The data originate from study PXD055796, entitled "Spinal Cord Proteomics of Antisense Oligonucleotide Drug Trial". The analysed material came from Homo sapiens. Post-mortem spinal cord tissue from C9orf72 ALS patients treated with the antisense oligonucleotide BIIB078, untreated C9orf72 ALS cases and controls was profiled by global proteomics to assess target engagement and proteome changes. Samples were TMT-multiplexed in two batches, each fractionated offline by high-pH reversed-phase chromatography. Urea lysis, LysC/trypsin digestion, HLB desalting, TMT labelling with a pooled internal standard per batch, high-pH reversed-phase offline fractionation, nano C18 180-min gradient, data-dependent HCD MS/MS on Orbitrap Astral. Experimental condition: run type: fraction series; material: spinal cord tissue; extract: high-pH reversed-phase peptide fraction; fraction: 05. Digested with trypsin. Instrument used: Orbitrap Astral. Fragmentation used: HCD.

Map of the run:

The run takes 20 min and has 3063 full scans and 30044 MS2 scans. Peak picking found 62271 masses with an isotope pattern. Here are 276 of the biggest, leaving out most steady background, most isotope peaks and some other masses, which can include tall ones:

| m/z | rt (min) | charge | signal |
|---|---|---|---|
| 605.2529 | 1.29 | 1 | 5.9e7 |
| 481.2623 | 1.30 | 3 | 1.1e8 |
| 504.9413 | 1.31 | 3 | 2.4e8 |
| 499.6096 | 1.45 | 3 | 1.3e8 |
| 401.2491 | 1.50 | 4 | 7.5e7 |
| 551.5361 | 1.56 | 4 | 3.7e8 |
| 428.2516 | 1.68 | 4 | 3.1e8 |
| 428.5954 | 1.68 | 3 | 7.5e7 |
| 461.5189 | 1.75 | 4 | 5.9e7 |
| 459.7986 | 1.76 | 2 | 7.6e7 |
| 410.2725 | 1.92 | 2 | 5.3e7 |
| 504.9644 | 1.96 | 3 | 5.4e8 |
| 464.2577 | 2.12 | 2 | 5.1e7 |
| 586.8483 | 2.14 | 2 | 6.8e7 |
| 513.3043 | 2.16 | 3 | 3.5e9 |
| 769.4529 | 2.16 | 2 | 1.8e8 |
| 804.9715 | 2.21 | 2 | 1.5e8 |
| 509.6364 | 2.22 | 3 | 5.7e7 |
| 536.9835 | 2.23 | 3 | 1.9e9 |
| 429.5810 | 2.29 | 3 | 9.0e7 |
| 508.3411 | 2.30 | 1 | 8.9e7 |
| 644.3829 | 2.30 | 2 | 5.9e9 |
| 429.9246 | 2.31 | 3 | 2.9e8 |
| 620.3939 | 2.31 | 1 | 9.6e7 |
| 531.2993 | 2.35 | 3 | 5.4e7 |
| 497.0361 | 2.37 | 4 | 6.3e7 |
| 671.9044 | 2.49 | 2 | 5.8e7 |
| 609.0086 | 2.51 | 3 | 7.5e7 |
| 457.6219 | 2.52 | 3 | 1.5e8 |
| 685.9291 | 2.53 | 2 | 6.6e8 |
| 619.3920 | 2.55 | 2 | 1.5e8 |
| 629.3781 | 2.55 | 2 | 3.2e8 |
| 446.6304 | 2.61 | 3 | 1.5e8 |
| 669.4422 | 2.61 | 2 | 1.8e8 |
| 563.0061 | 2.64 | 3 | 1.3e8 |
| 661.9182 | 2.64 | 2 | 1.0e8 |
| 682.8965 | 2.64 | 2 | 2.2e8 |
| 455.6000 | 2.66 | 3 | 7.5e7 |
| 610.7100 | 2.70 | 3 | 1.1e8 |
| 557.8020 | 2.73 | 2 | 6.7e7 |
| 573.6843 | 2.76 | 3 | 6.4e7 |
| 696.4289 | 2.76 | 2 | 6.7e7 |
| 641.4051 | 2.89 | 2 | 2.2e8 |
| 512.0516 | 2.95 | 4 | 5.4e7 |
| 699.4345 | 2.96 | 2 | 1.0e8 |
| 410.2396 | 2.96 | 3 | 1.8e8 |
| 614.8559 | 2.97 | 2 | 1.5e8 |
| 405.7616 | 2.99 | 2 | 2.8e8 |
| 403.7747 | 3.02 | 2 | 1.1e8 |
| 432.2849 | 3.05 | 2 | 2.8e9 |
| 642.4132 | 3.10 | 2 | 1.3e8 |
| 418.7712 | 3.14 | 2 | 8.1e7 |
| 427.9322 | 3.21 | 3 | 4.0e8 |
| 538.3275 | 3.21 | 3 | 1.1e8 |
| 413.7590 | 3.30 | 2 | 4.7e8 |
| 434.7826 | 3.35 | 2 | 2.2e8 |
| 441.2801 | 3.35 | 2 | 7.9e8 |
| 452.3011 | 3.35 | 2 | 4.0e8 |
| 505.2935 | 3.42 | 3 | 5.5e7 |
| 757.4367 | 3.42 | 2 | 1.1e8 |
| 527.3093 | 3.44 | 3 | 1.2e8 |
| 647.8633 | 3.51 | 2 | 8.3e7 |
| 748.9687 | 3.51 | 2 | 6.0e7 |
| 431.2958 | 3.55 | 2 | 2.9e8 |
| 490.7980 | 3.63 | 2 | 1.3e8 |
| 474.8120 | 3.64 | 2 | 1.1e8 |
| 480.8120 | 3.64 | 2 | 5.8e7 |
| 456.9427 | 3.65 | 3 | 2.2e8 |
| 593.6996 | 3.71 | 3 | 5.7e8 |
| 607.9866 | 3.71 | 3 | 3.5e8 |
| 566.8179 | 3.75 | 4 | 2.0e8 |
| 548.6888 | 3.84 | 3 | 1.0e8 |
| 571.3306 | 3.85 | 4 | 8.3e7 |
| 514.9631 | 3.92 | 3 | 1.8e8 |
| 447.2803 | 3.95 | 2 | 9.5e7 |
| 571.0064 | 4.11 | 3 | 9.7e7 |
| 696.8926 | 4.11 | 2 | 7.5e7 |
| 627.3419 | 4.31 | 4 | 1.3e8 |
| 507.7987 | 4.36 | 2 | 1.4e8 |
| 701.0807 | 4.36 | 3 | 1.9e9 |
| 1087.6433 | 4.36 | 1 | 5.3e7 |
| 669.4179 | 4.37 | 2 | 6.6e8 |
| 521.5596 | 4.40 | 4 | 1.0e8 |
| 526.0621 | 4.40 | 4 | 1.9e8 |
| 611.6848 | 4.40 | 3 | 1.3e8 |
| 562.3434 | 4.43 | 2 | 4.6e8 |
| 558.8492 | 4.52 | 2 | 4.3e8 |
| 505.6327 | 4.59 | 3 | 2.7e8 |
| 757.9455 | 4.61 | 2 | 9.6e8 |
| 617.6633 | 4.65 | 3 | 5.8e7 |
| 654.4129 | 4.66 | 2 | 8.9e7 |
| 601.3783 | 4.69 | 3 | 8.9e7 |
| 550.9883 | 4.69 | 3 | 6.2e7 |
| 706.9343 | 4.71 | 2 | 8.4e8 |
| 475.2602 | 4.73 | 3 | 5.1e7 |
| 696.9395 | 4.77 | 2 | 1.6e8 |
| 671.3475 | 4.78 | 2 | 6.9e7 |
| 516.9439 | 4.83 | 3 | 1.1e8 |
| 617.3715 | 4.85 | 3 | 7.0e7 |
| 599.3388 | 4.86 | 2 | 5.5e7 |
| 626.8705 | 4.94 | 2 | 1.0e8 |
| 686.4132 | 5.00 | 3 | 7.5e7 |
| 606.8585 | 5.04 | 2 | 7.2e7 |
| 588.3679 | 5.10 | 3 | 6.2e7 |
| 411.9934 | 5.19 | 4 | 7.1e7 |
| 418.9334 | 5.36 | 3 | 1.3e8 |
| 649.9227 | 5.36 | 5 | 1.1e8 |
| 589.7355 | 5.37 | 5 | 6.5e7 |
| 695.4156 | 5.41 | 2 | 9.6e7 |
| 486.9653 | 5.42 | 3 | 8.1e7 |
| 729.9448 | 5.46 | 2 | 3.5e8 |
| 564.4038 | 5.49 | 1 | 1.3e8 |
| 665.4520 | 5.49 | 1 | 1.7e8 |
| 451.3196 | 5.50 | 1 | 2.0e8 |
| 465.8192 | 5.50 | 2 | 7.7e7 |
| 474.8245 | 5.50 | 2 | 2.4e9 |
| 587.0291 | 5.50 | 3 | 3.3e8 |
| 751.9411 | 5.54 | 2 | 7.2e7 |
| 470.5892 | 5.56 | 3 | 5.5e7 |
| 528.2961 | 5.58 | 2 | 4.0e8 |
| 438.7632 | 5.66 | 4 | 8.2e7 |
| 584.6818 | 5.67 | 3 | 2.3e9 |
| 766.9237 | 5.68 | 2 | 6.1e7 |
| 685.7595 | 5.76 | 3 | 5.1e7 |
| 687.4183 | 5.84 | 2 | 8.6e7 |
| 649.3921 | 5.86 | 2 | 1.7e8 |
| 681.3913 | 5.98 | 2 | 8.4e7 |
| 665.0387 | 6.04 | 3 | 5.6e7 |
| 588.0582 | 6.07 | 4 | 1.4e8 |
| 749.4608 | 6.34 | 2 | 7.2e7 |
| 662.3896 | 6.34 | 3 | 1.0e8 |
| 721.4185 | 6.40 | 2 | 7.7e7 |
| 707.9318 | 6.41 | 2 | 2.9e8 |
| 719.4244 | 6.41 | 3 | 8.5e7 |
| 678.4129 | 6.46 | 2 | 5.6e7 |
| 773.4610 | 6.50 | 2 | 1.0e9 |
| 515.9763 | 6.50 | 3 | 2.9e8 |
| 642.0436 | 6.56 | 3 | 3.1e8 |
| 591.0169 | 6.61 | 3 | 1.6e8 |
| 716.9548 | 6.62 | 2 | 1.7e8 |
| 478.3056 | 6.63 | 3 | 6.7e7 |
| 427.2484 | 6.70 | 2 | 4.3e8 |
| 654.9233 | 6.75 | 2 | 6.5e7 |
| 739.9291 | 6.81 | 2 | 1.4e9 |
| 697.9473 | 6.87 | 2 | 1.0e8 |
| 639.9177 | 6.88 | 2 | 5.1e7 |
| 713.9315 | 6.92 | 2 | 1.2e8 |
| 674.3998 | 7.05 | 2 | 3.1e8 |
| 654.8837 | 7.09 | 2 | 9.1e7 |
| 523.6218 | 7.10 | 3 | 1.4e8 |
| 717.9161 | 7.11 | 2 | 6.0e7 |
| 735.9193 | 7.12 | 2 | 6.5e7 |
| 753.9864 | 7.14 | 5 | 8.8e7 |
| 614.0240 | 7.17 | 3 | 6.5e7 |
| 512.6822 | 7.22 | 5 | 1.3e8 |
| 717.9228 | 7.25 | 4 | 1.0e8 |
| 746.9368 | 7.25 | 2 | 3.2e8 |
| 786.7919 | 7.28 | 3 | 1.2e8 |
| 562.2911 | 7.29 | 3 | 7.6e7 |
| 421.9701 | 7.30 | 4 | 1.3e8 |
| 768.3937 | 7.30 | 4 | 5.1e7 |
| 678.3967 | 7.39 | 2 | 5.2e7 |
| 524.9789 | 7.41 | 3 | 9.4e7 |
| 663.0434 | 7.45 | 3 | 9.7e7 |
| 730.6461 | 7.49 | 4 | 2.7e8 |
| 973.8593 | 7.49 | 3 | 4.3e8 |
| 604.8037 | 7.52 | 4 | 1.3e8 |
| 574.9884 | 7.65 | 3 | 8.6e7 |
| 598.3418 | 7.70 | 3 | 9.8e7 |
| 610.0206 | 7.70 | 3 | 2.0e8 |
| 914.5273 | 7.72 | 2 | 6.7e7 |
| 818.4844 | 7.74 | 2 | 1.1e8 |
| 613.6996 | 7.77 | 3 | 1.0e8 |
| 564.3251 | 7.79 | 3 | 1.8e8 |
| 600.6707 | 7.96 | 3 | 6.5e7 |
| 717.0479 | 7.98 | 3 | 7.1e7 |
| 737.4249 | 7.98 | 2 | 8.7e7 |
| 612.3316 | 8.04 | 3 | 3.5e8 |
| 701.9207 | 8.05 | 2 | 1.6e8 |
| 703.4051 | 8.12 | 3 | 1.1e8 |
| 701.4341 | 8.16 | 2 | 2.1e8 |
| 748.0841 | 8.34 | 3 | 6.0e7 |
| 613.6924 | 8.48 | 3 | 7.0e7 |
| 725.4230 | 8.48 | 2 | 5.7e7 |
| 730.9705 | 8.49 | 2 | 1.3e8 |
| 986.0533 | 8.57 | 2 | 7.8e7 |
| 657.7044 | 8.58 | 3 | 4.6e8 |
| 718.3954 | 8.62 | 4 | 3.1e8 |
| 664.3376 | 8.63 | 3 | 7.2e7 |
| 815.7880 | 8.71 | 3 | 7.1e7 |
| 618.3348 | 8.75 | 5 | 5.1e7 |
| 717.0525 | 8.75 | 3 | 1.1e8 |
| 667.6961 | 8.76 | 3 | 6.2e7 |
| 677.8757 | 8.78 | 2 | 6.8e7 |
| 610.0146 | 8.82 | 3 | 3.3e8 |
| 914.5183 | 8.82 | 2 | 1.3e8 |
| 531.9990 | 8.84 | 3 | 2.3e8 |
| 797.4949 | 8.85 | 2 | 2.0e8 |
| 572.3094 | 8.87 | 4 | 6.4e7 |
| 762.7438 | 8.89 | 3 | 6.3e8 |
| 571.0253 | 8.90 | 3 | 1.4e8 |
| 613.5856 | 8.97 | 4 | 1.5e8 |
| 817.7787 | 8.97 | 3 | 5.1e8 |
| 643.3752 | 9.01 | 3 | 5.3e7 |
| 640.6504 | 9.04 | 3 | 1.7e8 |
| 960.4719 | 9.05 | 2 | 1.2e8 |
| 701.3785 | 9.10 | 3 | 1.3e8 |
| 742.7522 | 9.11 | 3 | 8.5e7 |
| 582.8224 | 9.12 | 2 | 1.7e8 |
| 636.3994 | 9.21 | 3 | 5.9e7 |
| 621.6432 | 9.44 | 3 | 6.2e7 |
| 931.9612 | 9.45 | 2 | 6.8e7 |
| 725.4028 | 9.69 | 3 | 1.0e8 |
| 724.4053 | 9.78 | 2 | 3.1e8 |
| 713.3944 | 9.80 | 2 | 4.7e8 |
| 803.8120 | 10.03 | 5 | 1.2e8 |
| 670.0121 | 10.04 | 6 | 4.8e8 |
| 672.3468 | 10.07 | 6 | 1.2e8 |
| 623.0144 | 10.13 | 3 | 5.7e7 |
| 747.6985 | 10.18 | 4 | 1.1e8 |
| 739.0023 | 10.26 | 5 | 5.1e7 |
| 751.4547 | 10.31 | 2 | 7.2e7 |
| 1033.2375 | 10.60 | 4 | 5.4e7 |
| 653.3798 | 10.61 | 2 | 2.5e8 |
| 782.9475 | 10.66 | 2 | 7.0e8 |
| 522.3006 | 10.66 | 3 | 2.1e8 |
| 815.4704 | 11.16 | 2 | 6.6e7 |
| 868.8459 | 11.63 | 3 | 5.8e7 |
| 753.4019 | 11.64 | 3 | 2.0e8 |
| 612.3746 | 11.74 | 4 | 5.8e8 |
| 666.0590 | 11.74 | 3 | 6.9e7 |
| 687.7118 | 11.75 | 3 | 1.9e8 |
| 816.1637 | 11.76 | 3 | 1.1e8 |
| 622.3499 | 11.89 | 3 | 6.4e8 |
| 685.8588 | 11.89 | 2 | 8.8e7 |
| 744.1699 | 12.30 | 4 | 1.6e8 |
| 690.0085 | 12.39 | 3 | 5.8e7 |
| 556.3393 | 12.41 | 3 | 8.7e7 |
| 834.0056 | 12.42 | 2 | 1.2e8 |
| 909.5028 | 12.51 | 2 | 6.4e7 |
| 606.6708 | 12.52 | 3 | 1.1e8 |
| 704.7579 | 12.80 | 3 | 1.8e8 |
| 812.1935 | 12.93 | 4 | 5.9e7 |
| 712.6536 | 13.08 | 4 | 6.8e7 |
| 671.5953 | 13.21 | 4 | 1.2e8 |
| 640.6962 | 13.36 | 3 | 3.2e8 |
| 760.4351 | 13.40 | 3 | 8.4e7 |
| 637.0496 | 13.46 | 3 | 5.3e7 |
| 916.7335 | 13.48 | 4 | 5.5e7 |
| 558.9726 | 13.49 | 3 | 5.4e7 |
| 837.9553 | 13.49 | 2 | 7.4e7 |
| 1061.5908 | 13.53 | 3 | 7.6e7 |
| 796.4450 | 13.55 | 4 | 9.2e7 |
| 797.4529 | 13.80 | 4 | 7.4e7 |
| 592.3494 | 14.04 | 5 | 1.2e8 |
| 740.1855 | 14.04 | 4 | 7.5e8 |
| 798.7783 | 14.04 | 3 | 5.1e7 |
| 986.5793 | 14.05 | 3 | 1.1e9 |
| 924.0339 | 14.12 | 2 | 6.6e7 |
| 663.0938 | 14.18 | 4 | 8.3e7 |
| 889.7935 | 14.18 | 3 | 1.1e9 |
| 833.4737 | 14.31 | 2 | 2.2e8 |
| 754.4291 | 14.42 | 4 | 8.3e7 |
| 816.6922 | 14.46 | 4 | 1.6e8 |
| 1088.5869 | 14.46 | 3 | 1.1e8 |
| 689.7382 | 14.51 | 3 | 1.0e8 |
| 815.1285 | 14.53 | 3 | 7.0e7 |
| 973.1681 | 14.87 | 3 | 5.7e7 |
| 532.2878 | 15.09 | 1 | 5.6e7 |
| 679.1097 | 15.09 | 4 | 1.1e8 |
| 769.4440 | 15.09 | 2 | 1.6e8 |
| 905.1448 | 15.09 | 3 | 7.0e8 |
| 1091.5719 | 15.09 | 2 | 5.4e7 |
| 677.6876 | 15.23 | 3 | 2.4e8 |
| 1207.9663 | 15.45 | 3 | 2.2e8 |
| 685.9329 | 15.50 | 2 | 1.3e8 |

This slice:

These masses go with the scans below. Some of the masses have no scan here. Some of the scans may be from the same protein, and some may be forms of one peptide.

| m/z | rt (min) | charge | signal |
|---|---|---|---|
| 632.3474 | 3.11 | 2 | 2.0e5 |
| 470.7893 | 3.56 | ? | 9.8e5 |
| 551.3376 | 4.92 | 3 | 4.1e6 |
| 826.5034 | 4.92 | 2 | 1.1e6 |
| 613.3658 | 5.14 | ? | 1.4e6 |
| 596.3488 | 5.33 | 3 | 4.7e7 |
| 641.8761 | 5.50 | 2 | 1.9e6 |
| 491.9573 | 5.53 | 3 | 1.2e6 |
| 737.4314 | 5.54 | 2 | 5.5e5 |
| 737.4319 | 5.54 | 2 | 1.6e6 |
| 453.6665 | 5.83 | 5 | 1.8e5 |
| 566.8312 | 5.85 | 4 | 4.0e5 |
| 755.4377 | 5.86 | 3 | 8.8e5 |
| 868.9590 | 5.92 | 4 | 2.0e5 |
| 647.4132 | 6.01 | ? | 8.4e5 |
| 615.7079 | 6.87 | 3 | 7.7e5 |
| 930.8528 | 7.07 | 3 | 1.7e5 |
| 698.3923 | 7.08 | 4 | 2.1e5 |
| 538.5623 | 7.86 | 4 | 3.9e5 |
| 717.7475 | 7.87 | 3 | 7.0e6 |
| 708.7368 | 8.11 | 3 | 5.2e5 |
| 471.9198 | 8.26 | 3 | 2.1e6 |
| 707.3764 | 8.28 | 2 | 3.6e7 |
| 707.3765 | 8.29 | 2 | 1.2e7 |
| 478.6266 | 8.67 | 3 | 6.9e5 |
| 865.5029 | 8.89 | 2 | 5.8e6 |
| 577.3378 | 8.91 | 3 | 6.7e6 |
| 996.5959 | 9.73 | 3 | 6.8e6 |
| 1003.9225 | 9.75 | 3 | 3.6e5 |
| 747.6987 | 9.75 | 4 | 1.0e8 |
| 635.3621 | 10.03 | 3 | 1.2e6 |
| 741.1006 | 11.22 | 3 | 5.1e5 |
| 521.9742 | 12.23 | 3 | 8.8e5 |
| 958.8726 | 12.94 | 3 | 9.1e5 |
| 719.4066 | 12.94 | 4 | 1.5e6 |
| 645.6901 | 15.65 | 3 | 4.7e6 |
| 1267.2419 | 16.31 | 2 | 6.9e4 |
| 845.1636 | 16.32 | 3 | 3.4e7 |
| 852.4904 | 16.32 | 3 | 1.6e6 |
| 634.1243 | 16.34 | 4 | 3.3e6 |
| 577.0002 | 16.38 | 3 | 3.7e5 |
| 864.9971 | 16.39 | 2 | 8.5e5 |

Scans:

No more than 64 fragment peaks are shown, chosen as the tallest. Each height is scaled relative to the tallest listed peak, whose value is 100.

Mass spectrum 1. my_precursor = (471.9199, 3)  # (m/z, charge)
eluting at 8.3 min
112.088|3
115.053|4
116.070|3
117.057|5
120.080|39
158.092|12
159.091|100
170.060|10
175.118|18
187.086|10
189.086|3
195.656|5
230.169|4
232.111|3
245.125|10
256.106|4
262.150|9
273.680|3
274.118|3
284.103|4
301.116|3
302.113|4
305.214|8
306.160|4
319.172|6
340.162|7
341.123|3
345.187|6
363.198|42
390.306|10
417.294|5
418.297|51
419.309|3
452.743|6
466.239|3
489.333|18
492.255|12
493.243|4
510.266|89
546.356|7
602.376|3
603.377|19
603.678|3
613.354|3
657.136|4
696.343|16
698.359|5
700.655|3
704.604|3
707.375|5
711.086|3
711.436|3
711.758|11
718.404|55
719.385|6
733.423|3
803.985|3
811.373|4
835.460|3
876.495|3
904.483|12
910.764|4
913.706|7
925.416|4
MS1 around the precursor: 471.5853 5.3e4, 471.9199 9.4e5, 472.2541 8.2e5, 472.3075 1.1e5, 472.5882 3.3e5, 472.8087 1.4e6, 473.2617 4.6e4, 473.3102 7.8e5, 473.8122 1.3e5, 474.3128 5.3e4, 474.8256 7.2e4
Peptide matches:
1) [+304.2071]-LAGGDWFTSR (confidence 99%)
Annotation:
imm(R-17): 112.088
imm(F): 120.080
y1-17: 158.092
imm(W): 159.091
y1: 175.118
int TS: 189.086
y2-17: 245.125
y2: 262.150
int DW-28: 274.118
int AGGD: 301.116
int DW: 302.113
cleaved tag: 305.214
y5-17^2+: 340.162
y3-18: 345.187
y3: 363.198
a1: 390.306
b1: 418.297
parent-17^3+: 466.239
b2: 489.333
y4-18: 492.255
y4-17: 493.243
y4: 510.266
b3: 546.356
b4: 603.377
y5: 696.343
parent^2+: 707.375
b5: 718.404
y6: 811.373
b6: 904.483
y8: 925.416

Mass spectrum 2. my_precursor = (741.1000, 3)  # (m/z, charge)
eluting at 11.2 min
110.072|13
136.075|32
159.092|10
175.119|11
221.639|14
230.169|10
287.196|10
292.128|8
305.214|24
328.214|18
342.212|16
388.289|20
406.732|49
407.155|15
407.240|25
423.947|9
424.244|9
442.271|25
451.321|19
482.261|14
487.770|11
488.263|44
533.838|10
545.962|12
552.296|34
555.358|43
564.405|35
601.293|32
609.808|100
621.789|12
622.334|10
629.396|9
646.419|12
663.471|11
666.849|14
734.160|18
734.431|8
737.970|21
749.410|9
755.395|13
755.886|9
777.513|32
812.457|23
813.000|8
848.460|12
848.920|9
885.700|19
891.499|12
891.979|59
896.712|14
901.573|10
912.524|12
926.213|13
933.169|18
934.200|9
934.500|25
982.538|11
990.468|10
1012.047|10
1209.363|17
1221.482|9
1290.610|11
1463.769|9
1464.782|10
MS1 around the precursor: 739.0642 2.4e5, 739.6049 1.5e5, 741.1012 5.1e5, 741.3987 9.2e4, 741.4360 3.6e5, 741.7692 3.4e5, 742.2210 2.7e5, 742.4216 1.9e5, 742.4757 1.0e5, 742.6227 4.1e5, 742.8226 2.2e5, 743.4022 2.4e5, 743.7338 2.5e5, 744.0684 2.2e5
Peptide matches:
1) [+304.2071]-HLQEYQDLLNVK[+304.2071]L (confidence 99%)
Annotation:
imm(H): 110.072
imm(Y): 136.075
b1^2+: 221.639
int YQ: 292.128
cleaved tag: 305.214
b3^2+: 342.212
b4^2+: 406.732
int YQD: 407.155
b1: 442.271
b5^2+: 488.263
b6^2+: 552.296
b2: 555.358
y2: 564.405
b7-17^2+: 601.293
b7^2+: 609.808
int NVK[+304.2071]: 646.419
y3: 663.471
y4: 777.513
b4: 812.457

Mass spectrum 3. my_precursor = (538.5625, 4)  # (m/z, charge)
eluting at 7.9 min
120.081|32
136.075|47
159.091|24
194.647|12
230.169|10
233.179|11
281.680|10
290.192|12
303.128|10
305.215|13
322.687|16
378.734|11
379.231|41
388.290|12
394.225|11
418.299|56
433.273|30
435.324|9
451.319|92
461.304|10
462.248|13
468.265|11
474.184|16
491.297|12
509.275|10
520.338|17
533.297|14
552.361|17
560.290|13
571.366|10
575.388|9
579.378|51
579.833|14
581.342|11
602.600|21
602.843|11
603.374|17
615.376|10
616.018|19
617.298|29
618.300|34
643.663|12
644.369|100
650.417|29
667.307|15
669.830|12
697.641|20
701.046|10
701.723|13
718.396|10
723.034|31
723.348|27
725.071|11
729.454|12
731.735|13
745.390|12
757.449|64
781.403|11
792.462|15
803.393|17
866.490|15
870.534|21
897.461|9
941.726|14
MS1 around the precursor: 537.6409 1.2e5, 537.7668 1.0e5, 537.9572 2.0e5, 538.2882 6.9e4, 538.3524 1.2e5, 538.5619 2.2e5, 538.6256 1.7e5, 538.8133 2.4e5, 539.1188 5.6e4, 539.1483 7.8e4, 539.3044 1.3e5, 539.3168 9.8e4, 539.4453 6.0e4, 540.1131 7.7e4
Peptide matches:
1) [+304.2071]-AGPNLIAIGSSESAQK[+304.2071] (confidence 99%)
Annotation:
y2-17^2+: 281.680
y2^2+: 290.192
cleaved tag: 305.215
b2: 433.273
y1: 451.319
y2: 579.378
b4: 644.369
y3: 650.417
a5: 729.454
b5: 757.449
y5: 866.490
b6: 870.534

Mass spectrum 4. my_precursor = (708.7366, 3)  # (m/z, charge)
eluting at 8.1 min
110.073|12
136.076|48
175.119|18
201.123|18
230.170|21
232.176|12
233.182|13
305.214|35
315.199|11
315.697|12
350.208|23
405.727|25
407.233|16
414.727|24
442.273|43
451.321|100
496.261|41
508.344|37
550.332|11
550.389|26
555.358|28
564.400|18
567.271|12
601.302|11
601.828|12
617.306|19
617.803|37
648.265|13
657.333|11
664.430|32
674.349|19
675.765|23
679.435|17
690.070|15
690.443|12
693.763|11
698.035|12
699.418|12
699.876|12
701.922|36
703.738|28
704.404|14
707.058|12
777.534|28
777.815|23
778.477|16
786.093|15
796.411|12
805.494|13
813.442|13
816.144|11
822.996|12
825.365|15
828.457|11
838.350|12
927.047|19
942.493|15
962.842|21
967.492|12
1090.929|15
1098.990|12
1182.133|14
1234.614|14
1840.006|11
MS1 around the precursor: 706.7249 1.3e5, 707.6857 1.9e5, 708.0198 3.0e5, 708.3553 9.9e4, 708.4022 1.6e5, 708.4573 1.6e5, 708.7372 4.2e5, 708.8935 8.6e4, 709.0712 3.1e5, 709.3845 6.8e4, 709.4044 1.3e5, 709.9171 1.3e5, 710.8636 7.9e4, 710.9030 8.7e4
Peptide matches: unassigned

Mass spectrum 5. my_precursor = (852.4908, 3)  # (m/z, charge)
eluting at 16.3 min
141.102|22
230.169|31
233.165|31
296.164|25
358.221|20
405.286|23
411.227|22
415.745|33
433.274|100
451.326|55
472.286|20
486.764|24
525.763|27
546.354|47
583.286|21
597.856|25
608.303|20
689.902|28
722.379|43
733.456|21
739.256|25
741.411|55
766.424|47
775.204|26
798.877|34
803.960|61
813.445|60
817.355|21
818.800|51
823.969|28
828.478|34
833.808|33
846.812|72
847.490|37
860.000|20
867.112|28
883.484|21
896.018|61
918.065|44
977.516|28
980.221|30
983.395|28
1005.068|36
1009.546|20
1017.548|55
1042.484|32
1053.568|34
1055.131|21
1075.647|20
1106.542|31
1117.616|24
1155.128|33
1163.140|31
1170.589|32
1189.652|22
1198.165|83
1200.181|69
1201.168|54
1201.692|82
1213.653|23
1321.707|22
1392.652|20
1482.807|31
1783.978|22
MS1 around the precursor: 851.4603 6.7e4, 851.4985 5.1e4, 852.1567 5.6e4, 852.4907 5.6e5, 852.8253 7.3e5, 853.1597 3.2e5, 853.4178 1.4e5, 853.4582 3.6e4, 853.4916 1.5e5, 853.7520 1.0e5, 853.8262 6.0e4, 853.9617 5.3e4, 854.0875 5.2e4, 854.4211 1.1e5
Peptide matches: unknown

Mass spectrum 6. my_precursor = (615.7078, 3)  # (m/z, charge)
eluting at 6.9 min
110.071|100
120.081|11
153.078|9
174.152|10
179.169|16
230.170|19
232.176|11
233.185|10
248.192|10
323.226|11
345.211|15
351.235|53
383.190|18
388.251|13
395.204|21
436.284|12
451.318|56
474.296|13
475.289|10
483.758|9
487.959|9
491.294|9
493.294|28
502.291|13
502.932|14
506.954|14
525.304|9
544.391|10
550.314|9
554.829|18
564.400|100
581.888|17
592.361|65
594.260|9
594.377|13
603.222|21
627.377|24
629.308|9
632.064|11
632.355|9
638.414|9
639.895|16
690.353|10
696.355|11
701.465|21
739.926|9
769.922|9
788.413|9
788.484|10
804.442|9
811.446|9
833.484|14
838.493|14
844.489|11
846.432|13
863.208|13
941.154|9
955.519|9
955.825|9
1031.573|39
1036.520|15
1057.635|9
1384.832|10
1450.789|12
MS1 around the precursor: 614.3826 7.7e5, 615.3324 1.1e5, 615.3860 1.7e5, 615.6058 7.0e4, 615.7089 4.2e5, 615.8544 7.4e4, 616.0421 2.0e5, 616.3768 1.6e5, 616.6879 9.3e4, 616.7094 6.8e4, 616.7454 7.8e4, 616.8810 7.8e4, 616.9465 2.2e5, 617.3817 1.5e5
Peptide matches:
1) [+304.2071]-STVPVADGLHLK[+304.2071] (confidence 99%)
Annotation:
imm(H): 110.071
y3^2+: 351.235
int PVAD: 383.190
y5^2+: 436.284
y1: 451.318
b2-18: 475.289
b2: 493.294
y2: 564.400
b3: 592.361
y9^2+: 627.377
b10-18^2+: 632.355
y3: 701.465
b5: 788.484
b8: 1031.573
y7: 1057.635

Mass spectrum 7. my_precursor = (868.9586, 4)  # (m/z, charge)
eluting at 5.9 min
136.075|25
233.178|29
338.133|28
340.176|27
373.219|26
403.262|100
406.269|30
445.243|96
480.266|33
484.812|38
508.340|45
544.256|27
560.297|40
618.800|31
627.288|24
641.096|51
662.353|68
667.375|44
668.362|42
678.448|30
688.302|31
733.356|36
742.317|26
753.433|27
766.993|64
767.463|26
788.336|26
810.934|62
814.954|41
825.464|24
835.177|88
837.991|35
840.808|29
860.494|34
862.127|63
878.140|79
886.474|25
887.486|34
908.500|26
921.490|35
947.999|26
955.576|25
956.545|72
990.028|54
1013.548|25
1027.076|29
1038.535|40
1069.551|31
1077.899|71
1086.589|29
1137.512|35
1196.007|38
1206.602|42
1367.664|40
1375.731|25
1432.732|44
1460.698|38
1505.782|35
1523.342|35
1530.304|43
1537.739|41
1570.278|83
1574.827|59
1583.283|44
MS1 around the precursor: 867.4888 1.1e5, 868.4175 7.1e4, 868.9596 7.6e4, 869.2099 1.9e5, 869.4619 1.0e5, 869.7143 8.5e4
Peptide matches:
1) [+304.2071]-EPMNLASQMNK[+304.2071]PGMQESADK[+304.2071]PTR (confidence 90%)
Annotation:
y3: 373.219
y4^2+: 403.262
a1: 406.269
b3: 662.353
y9^2+: 668.362
y12^2+: 810.934
y18^3+: 862.127
y13^2+: 1027.076
b14^2+: 1069.551
y11-18: 1505.782

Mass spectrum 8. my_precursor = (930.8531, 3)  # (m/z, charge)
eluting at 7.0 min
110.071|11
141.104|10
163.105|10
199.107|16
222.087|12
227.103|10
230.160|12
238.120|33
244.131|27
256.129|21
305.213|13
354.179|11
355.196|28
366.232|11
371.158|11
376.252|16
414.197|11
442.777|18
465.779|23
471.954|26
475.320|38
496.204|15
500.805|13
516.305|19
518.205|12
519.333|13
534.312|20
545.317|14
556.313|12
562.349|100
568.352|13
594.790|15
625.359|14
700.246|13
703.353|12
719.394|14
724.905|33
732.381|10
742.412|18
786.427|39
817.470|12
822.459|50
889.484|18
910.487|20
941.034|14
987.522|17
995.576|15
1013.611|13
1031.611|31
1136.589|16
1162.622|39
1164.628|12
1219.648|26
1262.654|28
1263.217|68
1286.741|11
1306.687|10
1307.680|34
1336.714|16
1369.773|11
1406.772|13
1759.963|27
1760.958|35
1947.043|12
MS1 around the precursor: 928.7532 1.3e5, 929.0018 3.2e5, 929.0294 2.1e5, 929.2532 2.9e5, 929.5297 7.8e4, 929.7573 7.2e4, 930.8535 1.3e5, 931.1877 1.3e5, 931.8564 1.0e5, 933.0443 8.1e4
Peptide matches:
1) [+304.2071]-AVSPGTLTPTGVVSGPAATPTAQHLR (confidence 90%)
Annotation:
imm(H): 110.071
int PGT-18: 238.120
int VSG: 244.131
int PGT: 256.129
cleaved tag: 305.213
int PTGV: 355.196
b1: 376.252
b2: 475.320
b3: 562.349
b6: 817.470
y7: 822.459
b8-18: 1013.611
b8: 1031.611
y11: 1162.622
y12: 1219.648
b11: 1286.741
y13: 1306.687
y18: 1759.963
y18 13C: 1760.958

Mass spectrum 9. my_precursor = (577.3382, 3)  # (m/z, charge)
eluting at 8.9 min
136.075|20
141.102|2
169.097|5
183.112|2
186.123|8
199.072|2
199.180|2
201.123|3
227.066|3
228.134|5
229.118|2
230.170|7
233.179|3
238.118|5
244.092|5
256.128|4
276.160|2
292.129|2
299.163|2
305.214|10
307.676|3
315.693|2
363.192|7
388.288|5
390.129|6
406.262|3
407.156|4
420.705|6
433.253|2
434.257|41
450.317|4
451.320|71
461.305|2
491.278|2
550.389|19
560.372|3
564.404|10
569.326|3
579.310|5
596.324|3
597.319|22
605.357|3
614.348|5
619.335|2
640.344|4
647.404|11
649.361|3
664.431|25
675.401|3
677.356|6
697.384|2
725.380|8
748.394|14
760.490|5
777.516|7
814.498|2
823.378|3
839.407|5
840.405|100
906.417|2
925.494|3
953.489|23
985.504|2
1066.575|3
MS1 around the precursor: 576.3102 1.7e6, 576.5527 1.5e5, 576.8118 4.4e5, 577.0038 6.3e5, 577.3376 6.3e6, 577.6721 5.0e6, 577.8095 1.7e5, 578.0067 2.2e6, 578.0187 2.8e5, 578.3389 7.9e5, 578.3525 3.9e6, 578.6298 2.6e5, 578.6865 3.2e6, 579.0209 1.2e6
Peptide matches:
1) [+304.2071]-EYQDLLNVK[+304.2071] (confidence 99%)
Annotation:
imm(Y): 136.075
int DL-28: 201.123
int LN: 228.134
int DL: 229.118
int QD: 244.092
int YQ: 292.129
cleaved tag: 305.214
a1: 406.262
int YQD: 407.156
b1: 434.257
y1: 451.320
y2: 550.389
a2: 569.326
b2-18: 579.310
b2: 597.319
y3-17: 647.404
y3: 664.431
a3: 697.384
b3: 725.380
y4-17: 760.490
y4: 777.516
b4-17: 823.378
b4: 840.405
a5: 925.494
b5: 953.489
b6: 1066.575

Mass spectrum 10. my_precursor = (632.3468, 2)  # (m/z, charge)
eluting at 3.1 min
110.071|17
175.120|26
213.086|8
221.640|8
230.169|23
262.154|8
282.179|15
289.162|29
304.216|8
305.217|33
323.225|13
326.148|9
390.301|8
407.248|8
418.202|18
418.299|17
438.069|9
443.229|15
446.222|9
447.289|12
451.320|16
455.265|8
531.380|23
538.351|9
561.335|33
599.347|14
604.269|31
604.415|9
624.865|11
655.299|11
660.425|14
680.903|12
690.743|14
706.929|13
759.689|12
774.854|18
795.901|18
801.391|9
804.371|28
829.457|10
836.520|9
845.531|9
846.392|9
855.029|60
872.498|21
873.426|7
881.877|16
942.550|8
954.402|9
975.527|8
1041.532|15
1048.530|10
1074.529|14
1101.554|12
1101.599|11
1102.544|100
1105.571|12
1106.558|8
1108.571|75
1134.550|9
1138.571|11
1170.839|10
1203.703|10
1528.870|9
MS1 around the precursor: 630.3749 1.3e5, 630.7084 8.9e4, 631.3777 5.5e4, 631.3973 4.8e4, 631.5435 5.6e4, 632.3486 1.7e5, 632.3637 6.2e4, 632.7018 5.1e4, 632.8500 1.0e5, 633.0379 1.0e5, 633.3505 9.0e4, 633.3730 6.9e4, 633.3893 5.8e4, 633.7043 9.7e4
Peptide matches:
1) [+304.2071]-LLEGEENR (confidence 99%)
Annotation:
y1: 175.120
y2: 289.162
cleaved tag: 305.217
a1: 390.301
y3: 418.202
b1: 418.299
b2: 531.380
y5: 604.269
b3: 660.425
y7: 846.392
b6: 975.527

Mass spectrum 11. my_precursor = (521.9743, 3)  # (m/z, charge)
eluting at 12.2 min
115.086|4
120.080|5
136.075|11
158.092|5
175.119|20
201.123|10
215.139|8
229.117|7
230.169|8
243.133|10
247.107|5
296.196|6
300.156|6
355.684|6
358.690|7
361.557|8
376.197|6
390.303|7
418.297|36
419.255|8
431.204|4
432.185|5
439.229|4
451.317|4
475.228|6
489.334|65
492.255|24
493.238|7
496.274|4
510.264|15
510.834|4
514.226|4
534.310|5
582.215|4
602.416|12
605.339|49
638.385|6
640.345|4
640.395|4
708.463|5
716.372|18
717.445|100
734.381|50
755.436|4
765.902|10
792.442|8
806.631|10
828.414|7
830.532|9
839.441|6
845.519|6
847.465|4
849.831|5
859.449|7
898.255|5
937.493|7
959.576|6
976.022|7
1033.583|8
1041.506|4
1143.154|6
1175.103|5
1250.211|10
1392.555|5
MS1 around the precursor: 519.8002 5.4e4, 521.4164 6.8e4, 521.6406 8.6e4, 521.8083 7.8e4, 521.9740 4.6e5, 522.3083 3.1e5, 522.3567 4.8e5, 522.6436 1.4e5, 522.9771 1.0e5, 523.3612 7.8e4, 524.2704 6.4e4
Peptide matches: unknown

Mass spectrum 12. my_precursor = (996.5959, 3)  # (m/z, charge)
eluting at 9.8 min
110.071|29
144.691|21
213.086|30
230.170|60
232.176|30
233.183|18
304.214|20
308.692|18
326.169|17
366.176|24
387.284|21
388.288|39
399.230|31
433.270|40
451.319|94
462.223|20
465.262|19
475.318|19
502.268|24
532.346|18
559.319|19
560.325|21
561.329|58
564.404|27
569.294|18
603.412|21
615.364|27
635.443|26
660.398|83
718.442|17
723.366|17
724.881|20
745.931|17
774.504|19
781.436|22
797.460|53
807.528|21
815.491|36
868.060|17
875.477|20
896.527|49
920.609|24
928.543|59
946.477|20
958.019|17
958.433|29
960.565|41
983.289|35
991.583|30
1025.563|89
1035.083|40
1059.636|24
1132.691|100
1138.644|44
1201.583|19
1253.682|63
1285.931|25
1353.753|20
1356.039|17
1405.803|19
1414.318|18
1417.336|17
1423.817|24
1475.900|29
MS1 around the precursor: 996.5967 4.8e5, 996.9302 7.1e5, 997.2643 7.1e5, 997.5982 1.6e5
Peptide matches:
1) [+304.2071]-QQVHVELDVAK[+304.2071]PDLTAALK[+304.2071] (confidence 99%)
Annotation:
imm(H): 110.071
int PD: 213.086
int PDL: 326.169
int HVE: 366.176
b4^2+: 399.230
b1: 433.270
y1: 451.319
b2: 561.329
y2: 564.404
int PDLTAA: 569.294
int VAK[+304.2071]: 603.412
y3: 635.443
b3: 660.398
int DVAK[+304.2071]: 718.442
b4: 797.460
y5: 807.528
y11^2+: 868.060
b5: 896.527
y6: 920.609
b11^2+: 928.543
b6: 1025.563
y8: 1132.691
b7: 1138.644
b8: 1253.682
b10-18: 1405.803

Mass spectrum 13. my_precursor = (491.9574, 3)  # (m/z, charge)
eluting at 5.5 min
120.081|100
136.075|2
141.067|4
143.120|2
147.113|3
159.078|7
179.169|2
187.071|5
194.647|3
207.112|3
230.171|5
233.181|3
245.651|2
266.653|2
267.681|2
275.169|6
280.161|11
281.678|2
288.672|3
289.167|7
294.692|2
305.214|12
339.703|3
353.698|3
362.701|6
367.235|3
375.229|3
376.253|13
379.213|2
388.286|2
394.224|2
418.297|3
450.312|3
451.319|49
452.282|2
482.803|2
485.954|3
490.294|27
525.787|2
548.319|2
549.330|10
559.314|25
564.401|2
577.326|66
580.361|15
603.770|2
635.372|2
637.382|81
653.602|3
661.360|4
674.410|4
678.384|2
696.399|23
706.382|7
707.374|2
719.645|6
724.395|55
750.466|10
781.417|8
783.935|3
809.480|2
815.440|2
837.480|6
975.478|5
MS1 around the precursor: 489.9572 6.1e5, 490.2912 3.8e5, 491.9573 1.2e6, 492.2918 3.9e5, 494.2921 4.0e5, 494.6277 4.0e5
Peptide matches:
1) [+304.2071]-ANSFLGEK[+304.2071] (confidence 99%)
Annotation:
imm(F): 120.081
int GE-28: 159.078
int GE: 187.071
y2-18^2+: 281.678
cleaved tag: 305.214
b1: 376.253
y1: 451.319
parent-18^3+: 485.954
b2: 490.294
a3: 549.330
b3-18: 559.314
b3: 577.326
y2: 580.361
y3: 637.382
a4: 696.399
b4-18: 706.382
b4-17: 707.374
b4: 724.395
y4: 750.466
a5: 809.480
b5: 837.480

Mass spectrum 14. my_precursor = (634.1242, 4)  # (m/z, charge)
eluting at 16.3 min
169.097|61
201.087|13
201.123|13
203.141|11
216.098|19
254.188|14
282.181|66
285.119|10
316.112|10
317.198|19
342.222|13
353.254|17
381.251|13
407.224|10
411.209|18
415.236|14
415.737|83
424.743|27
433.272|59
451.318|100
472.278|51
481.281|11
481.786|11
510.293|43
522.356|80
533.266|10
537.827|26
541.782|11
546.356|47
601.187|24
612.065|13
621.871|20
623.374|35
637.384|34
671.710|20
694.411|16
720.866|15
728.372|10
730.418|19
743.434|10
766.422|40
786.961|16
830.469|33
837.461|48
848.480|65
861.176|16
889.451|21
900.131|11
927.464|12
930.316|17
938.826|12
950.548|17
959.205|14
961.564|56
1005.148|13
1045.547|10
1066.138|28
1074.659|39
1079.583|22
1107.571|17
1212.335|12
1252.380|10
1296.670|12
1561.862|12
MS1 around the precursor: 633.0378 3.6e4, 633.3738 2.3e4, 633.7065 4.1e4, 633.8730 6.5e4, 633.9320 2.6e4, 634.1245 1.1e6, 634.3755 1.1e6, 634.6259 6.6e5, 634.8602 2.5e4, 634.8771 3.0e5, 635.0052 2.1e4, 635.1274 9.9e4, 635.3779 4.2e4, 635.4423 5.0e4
Peptide matches:
1) [+304.2071]-QLSQSLLPAIVELAEDAK[+304.2071] (confidence 99%)
Annotation:
int PA: 169.097
int AE: 201.087
int LS: 201.123
int SQ: 216.098
int LPA: 282.181
int AED: 316.112
int PAIV: 381.251
b1: 433.272
y1: 451.318
int PAIVE: 510.293
y2: 522.356
b2: 546.356
int PAIVEL: 623.374
y3: 637.384
y11^2+: 730.418
b4-18: 743.434
y4: 766.422
y12^2+: 786.961
b5-18: 830.469
y5: 837.461
b5: 848.480
y6: 950.548
b6: 961.564
y7: 1079.583

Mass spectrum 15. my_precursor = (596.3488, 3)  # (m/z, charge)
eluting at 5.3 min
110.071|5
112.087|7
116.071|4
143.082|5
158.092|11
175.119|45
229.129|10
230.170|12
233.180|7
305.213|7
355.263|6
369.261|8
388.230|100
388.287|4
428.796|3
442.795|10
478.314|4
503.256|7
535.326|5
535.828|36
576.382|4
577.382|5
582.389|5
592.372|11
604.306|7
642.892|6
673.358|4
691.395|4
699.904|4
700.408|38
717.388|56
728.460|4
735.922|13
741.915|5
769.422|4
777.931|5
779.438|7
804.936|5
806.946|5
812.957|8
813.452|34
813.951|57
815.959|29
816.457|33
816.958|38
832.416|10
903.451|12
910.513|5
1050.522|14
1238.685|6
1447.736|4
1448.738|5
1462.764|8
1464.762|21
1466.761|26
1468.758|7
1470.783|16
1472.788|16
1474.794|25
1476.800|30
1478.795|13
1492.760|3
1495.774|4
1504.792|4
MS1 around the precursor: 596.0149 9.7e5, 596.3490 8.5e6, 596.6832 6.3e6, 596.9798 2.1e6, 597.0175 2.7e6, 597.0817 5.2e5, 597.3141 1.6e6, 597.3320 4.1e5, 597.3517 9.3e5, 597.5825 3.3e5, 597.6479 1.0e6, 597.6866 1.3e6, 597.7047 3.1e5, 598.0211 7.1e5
Peptide matches:
1) [+304.2071]-K[+304.2071]FADLTDAAAR (confidence 99%)
Annotation:
imm(R-17): 112.087
int AA: 143.082
y1-17: 158.092
y1: 175.119
y2-17: 229.129
cleaved tag: 305.213
b1^2+: 369.261
y4: 388.230
b2^2+: 442.795
b3^2+: 478.314
y5: 503.256
b4^2+: 535.828
b5^2+: 592.372
y6: 604.306
b6^2+: 642.892
b7-18^2+: 691.395
b7^2+: 700.408
y7: 717.388
b8^2+: 735.922
y8: 832.416
y9: 903.451
y10: 1050.522

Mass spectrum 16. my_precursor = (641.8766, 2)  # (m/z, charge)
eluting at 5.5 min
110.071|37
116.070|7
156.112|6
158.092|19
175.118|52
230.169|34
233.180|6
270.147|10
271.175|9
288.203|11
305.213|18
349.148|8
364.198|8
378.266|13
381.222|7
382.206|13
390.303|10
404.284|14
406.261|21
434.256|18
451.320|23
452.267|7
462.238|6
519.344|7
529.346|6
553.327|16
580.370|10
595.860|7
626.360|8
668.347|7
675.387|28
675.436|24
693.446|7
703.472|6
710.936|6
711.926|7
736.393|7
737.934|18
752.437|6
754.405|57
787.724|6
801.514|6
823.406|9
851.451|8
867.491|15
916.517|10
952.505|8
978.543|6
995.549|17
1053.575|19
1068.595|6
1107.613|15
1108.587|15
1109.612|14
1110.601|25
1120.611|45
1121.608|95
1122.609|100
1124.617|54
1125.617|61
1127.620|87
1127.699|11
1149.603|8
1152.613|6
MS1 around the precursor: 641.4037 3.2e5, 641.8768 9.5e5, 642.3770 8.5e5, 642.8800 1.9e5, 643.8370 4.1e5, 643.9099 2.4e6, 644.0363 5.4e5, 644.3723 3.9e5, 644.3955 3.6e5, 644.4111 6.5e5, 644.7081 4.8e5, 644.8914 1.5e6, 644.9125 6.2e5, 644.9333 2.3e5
Peptide matches:
1) [+304.2071]-TFSNLQIR (confidence 99%)
Annotation:
y1-17: 158.092
y1: 175.118
y2-17: 271.175
y2: 288.203
cleaved tag: 305.213
int FSN: 349.148
a1: 378.266
b1: 406.261
int FSNL: 462.238
y4: 529.346
b2: 553.327
y5-17: 626.360
b4-18: 736.393
b4: 754.405
b5: 867.491
b6: 995.549

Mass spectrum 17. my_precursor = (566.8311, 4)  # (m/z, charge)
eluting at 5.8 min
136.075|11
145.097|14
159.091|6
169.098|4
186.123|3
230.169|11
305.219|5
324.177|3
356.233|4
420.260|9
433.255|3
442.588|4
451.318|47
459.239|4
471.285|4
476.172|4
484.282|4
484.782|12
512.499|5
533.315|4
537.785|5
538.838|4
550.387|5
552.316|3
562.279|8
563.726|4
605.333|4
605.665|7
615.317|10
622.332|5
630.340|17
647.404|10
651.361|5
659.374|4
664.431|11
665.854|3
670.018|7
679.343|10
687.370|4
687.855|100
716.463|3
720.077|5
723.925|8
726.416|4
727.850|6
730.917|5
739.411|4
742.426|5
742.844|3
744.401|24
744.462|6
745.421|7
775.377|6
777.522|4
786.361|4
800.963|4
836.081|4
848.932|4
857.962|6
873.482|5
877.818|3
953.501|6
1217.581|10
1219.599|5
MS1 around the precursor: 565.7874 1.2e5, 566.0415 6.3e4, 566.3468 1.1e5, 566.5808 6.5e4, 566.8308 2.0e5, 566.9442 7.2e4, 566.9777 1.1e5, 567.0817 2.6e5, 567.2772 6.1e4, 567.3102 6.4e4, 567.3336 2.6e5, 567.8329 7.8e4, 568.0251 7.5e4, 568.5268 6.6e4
Against scan 9, the neutral mass is about 534.30 Da heavier. The peaks in common include scan 9's y1, y2, y3 and y4.
Peptide matches:
1) [+304.2071]-RHLQEYQDLLNVK[+304.2071] (confidence 99%)
Annotation:
imm(Y): 136.075
b3^2+: 356.233
b4^2+: 420.260
y1: 451.318
b5^2+: 484.782
y2: 550.387
b12^3+: 605.333
b12^3+ 13C: 605.665
b7^2+: 630.340
y3-17: 647.404
y3: 664.431
b8-17^2+: 679.343
b8^2+: 687.855
b9^2+: 744.401
y4: 777.522
b11^2+: 857.962

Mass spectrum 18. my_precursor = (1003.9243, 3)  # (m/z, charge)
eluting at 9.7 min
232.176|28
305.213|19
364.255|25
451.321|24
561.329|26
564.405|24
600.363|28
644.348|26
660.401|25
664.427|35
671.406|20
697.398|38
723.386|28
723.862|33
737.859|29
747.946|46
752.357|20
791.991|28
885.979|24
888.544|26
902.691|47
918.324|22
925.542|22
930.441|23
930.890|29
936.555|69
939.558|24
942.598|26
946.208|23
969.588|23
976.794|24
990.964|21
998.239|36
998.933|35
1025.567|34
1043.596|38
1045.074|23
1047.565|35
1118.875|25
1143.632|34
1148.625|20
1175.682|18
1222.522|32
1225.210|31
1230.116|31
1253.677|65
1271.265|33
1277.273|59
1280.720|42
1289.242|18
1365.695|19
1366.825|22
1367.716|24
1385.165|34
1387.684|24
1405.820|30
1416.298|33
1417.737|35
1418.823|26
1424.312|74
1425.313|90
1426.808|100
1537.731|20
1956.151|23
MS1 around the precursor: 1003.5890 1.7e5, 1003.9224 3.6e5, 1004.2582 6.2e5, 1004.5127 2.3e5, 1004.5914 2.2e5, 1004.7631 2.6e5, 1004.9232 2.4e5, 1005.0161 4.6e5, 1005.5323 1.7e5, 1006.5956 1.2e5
Peptide matches:
1) [+304.2071]-QQVHVELDVAK[+304.2071]PDLTAALK[+304.2071] + a sodium ion in place of a proton (+21.982 Da) (site open) (confidence 40%)
2) something unlisted (confidence 60%)
Annotation:
cleaved tag: 305.213
y1: 451.321
b2: 561.329
y2: 564.405
b3: 660.401
y12^2+: 936.555
parent-17^3+: 998.239
b6: 1025.567
b15-18^2+: 1143.632
y16^2+: 1175.682
y17^2+: 1225.210
b8: 1253.677
y18-17^2+: 1280.720
y18^2+: 1289.242

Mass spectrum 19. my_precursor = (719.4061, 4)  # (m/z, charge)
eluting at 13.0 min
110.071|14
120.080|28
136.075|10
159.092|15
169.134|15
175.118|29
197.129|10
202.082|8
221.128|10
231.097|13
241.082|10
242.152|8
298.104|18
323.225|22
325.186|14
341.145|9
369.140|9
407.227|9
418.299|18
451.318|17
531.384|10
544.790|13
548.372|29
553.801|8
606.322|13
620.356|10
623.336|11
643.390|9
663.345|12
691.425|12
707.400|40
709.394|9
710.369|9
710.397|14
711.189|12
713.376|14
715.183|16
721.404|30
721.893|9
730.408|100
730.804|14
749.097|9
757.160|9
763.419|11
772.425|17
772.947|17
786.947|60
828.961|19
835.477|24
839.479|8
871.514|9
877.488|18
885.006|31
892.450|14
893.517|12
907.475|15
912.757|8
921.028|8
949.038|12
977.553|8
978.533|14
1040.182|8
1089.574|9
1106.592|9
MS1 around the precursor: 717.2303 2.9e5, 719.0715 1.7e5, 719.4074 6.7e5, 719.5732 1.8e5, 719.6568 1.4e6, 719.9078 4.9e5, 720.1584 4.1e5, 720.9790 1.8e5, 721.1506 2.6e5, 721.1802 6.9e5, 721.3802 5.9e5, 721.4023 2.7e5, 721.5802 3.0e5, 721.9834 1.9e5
Compared with scan 10, the neutral mass is about 1610.92 Da heavier. The peaks in common include that scan's b1, b2 and y1.
Peptide matches:
1) [+304.2071]-LLEGEENRITIPVQTFSNLQIR (confidence 99%)
Annotation:
imm(F): 120.080
int PV-28: 169.134
y1: 175.118
int PV: 197.129
int SN: 202.082
int PVQ: 325.186
b1: 418.299
b2: 531.384
y9-18^2+: 544.790
y9^2+: 553.801
b8^2+: 623.336
y5: 643.390
b10-18^2+: 721.404
b10-17^2+: 721.893
b11^2+: 786.947
b12^2+: 835.477
y7: 877.488
b13^2+: 885.006
y15^2+: 893.517
b14^2+: 949.038
y8: 978.533
b7: 1089.574
y9: 1106.592

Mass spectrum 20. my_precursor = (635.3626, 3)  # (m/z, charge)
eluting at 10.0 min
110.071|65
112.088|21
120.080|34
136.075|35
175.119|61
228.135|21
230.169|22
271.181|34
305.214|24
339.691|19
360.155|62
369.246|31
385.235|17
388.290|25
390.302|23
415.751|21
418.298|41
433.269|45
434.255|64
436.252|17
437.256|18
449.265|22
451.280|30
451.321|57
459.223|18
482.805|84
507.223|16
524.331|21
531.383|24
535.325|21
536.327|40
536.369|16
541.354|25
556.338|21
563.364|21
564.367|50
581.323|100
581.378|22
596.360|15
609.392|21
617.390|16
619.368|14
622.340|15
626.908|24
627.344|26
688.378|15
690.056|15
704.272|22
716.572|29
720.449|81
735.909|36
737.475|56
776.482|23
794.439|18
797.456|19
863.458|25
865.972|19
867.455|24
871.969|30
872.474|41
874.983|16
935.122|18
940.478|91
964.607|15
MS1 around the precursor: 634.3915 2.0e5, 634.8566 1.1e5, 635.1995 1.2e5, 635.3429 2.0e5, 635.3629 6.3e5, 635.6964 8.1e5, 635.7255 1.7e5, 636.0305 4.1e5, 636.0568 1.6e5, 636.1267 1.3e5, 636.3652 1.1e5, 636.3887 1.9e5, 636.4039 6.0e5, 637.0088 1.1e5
Peptide matches:
1) [+304.2071]-EFPFDVQPVPLRR (confidence 99%)
Annotation:
imm(F): 120.080
y1: 175.119
y4^2+: 271.181
cleaved tag: 305.214
int PFD: 360.155
y7^2+: 433.269
b1: 434.255
int PFDV: 459.223
y8^2+: 482.805
int FPFD: 507.223
y4-17: 524.331
y4: 541.354
int PVPLR: 563.364
b2: 581.323
y6-17: 720.449
y12^2+: 735.909
y6: 737.475
b5: 940.478
y8: 964.607

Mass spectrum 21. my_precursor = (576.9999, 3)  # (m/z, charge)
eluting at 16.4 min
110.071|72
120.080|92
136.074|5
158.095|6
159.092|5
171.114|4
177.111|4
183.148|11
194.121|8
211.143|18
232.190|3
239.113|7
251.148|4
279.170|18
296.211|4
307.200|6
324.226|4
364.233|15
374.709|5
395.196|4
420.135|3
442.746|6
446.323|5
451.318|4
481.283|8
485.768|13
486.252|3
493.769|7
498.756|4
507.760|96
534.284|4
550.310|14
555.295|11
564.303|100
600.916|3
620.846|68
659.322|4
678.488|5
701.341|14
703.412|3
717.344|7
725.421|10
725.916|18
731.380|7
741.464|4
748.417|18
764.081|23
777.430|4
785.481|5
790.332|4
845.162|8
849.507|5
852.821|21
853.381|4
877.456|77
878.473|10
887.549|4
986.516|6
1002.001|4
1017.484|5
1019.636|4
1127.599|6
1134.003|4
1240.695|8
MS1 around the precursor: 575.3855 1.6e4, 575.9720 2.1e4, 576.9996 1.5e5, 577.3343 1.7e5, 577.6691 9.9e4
Peptide matches:
1) [+304.2071]-DNTIEHLLPLFL (confidence 98%)
Annotation:
imm(H): 110.071
imm(F): 120.080
int LP-28: 183.148
int LP: 211.143
int HL: 251.148
y2: 279.170
int LLP: 324.226
int HLL: 364.233
b6-18^2+: 498.756
b6^2+: 507.760
b2: 534.284
b7-18^2+: 555.295
b7^2+: 564.303
b8^2+: 620.846
b10^2+: 725.916
b4: 748.417
b5: 877.456
b7: 1127.599
b8: 1240.695

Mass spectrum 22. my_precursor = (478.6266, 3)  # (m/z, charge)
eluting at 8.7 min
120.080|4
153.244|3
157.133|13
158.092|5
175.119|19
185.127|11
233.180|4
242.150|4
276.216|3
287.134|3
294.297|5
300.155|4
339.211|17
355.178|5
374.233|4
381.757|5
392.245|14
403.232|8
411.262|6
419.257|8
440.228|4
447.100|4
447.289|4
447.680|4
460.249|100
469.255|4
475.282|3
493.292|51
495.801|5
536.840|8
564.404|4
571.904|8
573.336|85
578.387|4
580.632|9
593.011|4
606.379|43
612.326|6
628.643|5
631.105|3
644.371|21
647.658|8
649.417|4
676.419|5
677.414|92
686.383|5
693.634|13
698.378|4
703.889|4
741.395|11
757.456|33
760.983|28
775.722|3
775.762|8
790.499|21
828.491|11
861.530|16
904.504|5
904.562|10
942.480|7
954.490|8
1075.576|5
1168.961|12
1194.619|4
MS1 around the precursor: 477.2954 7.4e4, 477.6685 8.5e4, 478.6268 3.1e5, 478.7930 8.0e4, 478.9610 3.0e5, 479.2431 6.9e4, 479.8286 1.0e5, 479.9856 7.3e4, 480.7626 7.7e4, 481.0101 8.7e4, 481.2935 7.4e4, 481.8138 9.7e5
Peptide matches:
1) [+304.2071]-STIALALGVER (confidence 99%)
Annotation:
int IA-28: 157.133
y1-17: 158.092
y1: 175.119
int IA: 185.127
int ALG: 242.150
y2-17: 287.134
b1: 392.245
y3: 403.232
y4: 460.249
b2-18: 475.282
b2: 493.292
y5: 573.336
a3: 578.387
b3: 606.379
y6: 644.371
a4: 649.417
b4: 677.414
y7: 757.456
b5: 790.499
y8: 828.491
b6: 861.530

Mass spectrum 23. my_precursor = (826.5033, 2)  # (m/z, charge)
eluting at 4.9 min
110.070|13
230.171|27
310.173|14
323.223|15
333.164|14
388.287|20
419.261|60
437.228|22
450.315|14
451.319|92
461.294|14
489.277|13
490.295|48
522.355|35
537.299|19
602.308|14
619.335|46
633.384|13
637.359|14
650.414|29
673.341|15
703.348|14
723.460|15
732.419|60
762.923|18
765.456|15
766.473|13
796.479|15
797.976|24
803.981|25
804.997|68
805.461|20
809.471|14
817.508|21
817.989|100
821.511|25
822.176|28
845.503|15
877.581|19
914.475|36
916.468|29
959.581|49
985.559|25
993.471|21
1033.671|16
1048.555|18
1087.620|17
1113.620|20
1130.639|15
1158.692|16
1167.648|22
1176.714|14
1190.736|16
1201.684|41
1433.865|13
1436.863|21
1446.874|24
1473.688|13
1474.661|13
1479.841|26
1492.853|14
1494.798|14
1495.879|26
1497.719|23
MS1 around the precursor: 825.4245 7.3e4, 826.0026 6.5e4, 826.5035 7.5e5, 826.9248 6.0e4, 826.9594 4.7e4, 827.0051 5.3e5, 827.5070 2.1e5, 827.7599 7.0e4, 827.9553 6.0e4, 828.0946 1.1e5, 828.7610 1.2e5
Peptide matches:
1) [+304.2071]-NAELLR[+0.9840]QAK[+304.2071] (confidence 90%)
Annotation:
b1: 419.261
y1: 451.319
b2: 490.295
y2: 522.355
b3-17: 602.308
b3: 619.335
y3-17: 633.384
y3: 650.414
b4: 732.419
a5: 817.508
parent-17^2+: 817.989
b5: 845.503
b6-17: 985.559
y6: 1033.671
b7-17: 1113.620
b7: 1130.639
b8: 1201.684

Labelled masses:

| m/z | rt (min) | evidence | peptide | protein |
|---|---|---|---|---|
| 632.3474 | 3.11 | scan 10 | [+304.2071]-LLEGEENR | GFAP |
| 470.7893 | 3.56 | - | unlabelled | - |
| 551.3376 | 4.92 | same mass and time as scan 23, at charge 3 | [+304.2071]-NAELLR[+0.9840]QAK[+304.2071] | GFAP |
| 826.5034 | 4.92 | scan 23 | [+304.2071]-NAELLR[+0.9840]QAK[+304.2071] | GFAP |
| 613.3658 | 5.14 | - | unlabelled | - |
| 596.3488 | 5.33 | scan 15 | [+304.2071]-K[+304.2071]FADLTDAAAR | GFAP |
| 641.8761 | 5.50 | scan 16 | [+304.2071]-TFSNLQIR | GFAP |
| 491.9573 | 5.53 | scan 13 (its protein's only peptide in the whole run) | [+304.2071]-ANSFLGEK[+304.2071] | C4A (rests on one peptide) |
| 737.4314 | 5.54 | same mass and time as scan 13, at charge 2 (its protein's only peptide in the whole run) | [+304.2071]-ANSFLGEK[+304.2071] | C4A (rests on one peptide) |
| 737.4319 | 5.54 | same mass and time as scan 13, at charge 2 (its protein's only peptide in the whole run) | [+304.2071]-ANSFLGEK[+304.2071] | C4A (rests on one peptide) |
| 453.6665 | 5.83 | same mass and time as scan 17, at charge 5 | [+304.2071]-RHLQEYQDLLNVK[+304.2071] | GFAP |
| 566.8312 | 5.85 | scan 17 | [+304.2071]-RHLQEYQDLLNVK[+304.2071] | GFAP |
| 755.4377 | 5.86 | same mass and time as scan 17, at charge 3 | [+304.2071]-RHLQEYQDLLNVK[+304.2071] | GFAP |
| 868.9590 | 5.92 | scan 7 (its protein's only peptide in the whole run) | [+304.2071]-EPMNLASQMNK[+304.2071]PGMQESADK[+304.2071]PTR | SCAI (rests on one peptide) |
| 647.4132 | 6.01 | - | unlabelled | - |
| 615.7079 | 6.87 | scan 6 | [+304.2071]-STVPVADGLHLK[+304.2071] | DDAH1 |
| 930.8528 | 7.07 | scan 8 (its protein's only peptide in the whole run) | [+304.2071]-AVSPGTLTPTGVVSGPAATPTAQHLR | YAP1 (rests on one peptide) |
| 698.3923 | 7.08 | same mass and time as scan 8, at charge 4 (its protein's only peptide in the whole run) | [+304.2071]-AVSPGTLTPTGVVSGPAATPTAQHLR | YAP1 (rests on one peptide) |
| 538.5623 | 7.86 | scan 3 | [+304.2071]-AGPNLIAIGSSESAQK[+304.2071] | DDAH1 |
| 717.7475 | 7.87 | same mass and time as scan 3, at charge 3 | [+304.2071]-AGPNLIAIGSSESAQK[+304.2071] | DDAH1 |
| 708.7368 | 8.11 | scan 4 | unlabelled | - |
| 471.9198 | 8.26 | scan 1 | [+304.2071]-LAGGDWFTSR | PPP2R1A |
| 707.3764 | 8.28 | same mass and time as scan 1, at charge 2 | [+304.2071]-LAGGDWFTSR | PPP2R1A |
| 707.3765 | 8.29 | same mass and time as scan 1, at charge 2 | [+304.2071]-LAGGDWFTSR | PPP2R1A |
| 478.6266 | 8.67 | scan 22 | [+304.2071]-STIALALGVER | PPP2R1A (or a close relative) |
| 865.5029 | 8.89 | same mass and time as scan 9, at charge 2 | [+304.2071]-EYQDLLNVK[+304.2071] | GFAP (or a close relative) |
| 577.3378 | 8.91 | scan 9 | [+304.2071]-EYQDLLNVK[+304.2071] | GFAP (or a close relative) |
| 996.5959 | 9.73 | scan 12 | [+304.2071]-QQVHVELDVAK[+304.2071]PDLTAALK[+304.2071] | GFAP |
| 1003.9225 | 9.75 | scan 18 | [+304.2071]-QQVHVELDVAK[+304.2071]PDLTAALK[+304.2071] with a sodium ion in place of a proton (+21.982 Da); the site is not settled (only a guess) | GFAP, if the peptide is right |
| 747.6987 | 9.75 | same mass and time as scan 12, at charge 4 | [+304.2071]-QQVHVELDVAK[+304.2071]PDLTAALK[+304.2071] | GFAP |
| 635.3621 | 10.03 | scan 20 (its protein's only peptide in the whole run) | [+304.2071]-EFPFDVQPVPLRR | AIDA (rests on one peptide) |
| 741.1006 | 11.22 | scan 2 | [+304.2071]-HLQEYQDLLNVK[+304.2071]L | GFAP |
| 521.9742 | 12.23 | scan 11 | unlabelled | - |
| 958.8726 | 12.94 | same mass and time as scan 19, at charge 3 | [+304.2071]-LLEGEENRITIPVQTFSNLQIR | GFAP |
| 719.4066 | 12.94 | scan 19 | [+304.2071]-LLEGEENRITIPVQTFSNLQIR | GFAP |
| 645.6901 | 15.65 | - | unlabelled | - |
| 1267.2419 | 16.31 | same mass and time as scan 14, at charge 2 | [+304.2071]-QLSQSLLPAIVELAEDAK[+304.2071] | PPP2R1A (or a close relative) |
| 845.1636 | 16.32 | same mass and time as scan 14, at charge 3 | [+304.2071]-QLSQSLLPAIVELAEDAK[+304.2071] | PPP2R1A (or a close relative) |
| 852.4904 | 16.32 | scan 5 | unlabelled | - |
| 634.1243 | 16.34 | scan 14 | [+304.2071]-QLSQSLLPAIVELAEDAK[+304.2071] | PPP2R1A (or a close relative) |
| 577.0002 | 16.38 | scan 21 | [+304.2071]-DNTIEHLLPLFL | PPP2R1A |
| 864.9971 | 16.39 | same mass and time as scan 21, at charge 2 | [+304.2071]-DNTIEHLLPLFL | PPP2R1A |

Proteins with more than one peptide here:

- Scans 1, 14, 21 and 22: 4 peptides of Serine/threonine-protein phosphatase 2A 65 kDa regulatory subunit A alpha isoform (PPP2R1A, P30153). These scans cover residues 36-46, 135-144, 359-370 and 399-416 of its 589 residues. 2 of the peptides could also come from a close relative.
- Scans 2, 9, 10, 12, 15, 16, 17, 19 and 23: 9 peptides of Glial fibrillary acidic protein (GFAP, P14136). These scans cover residues 218-236, 260-279, 344-357 and 369-390 of its 432 residues. 1 of the peptides could also come from a close relative. Scan 18 may belong here too.
- Scans 3 and 6: 2 peptides of N(G),N(G)-dimethylarginine dimethylaminohydrolase 1 (DDAH1, O94760). These scans cover residues 164-175 and 181-196 of its 285 residues.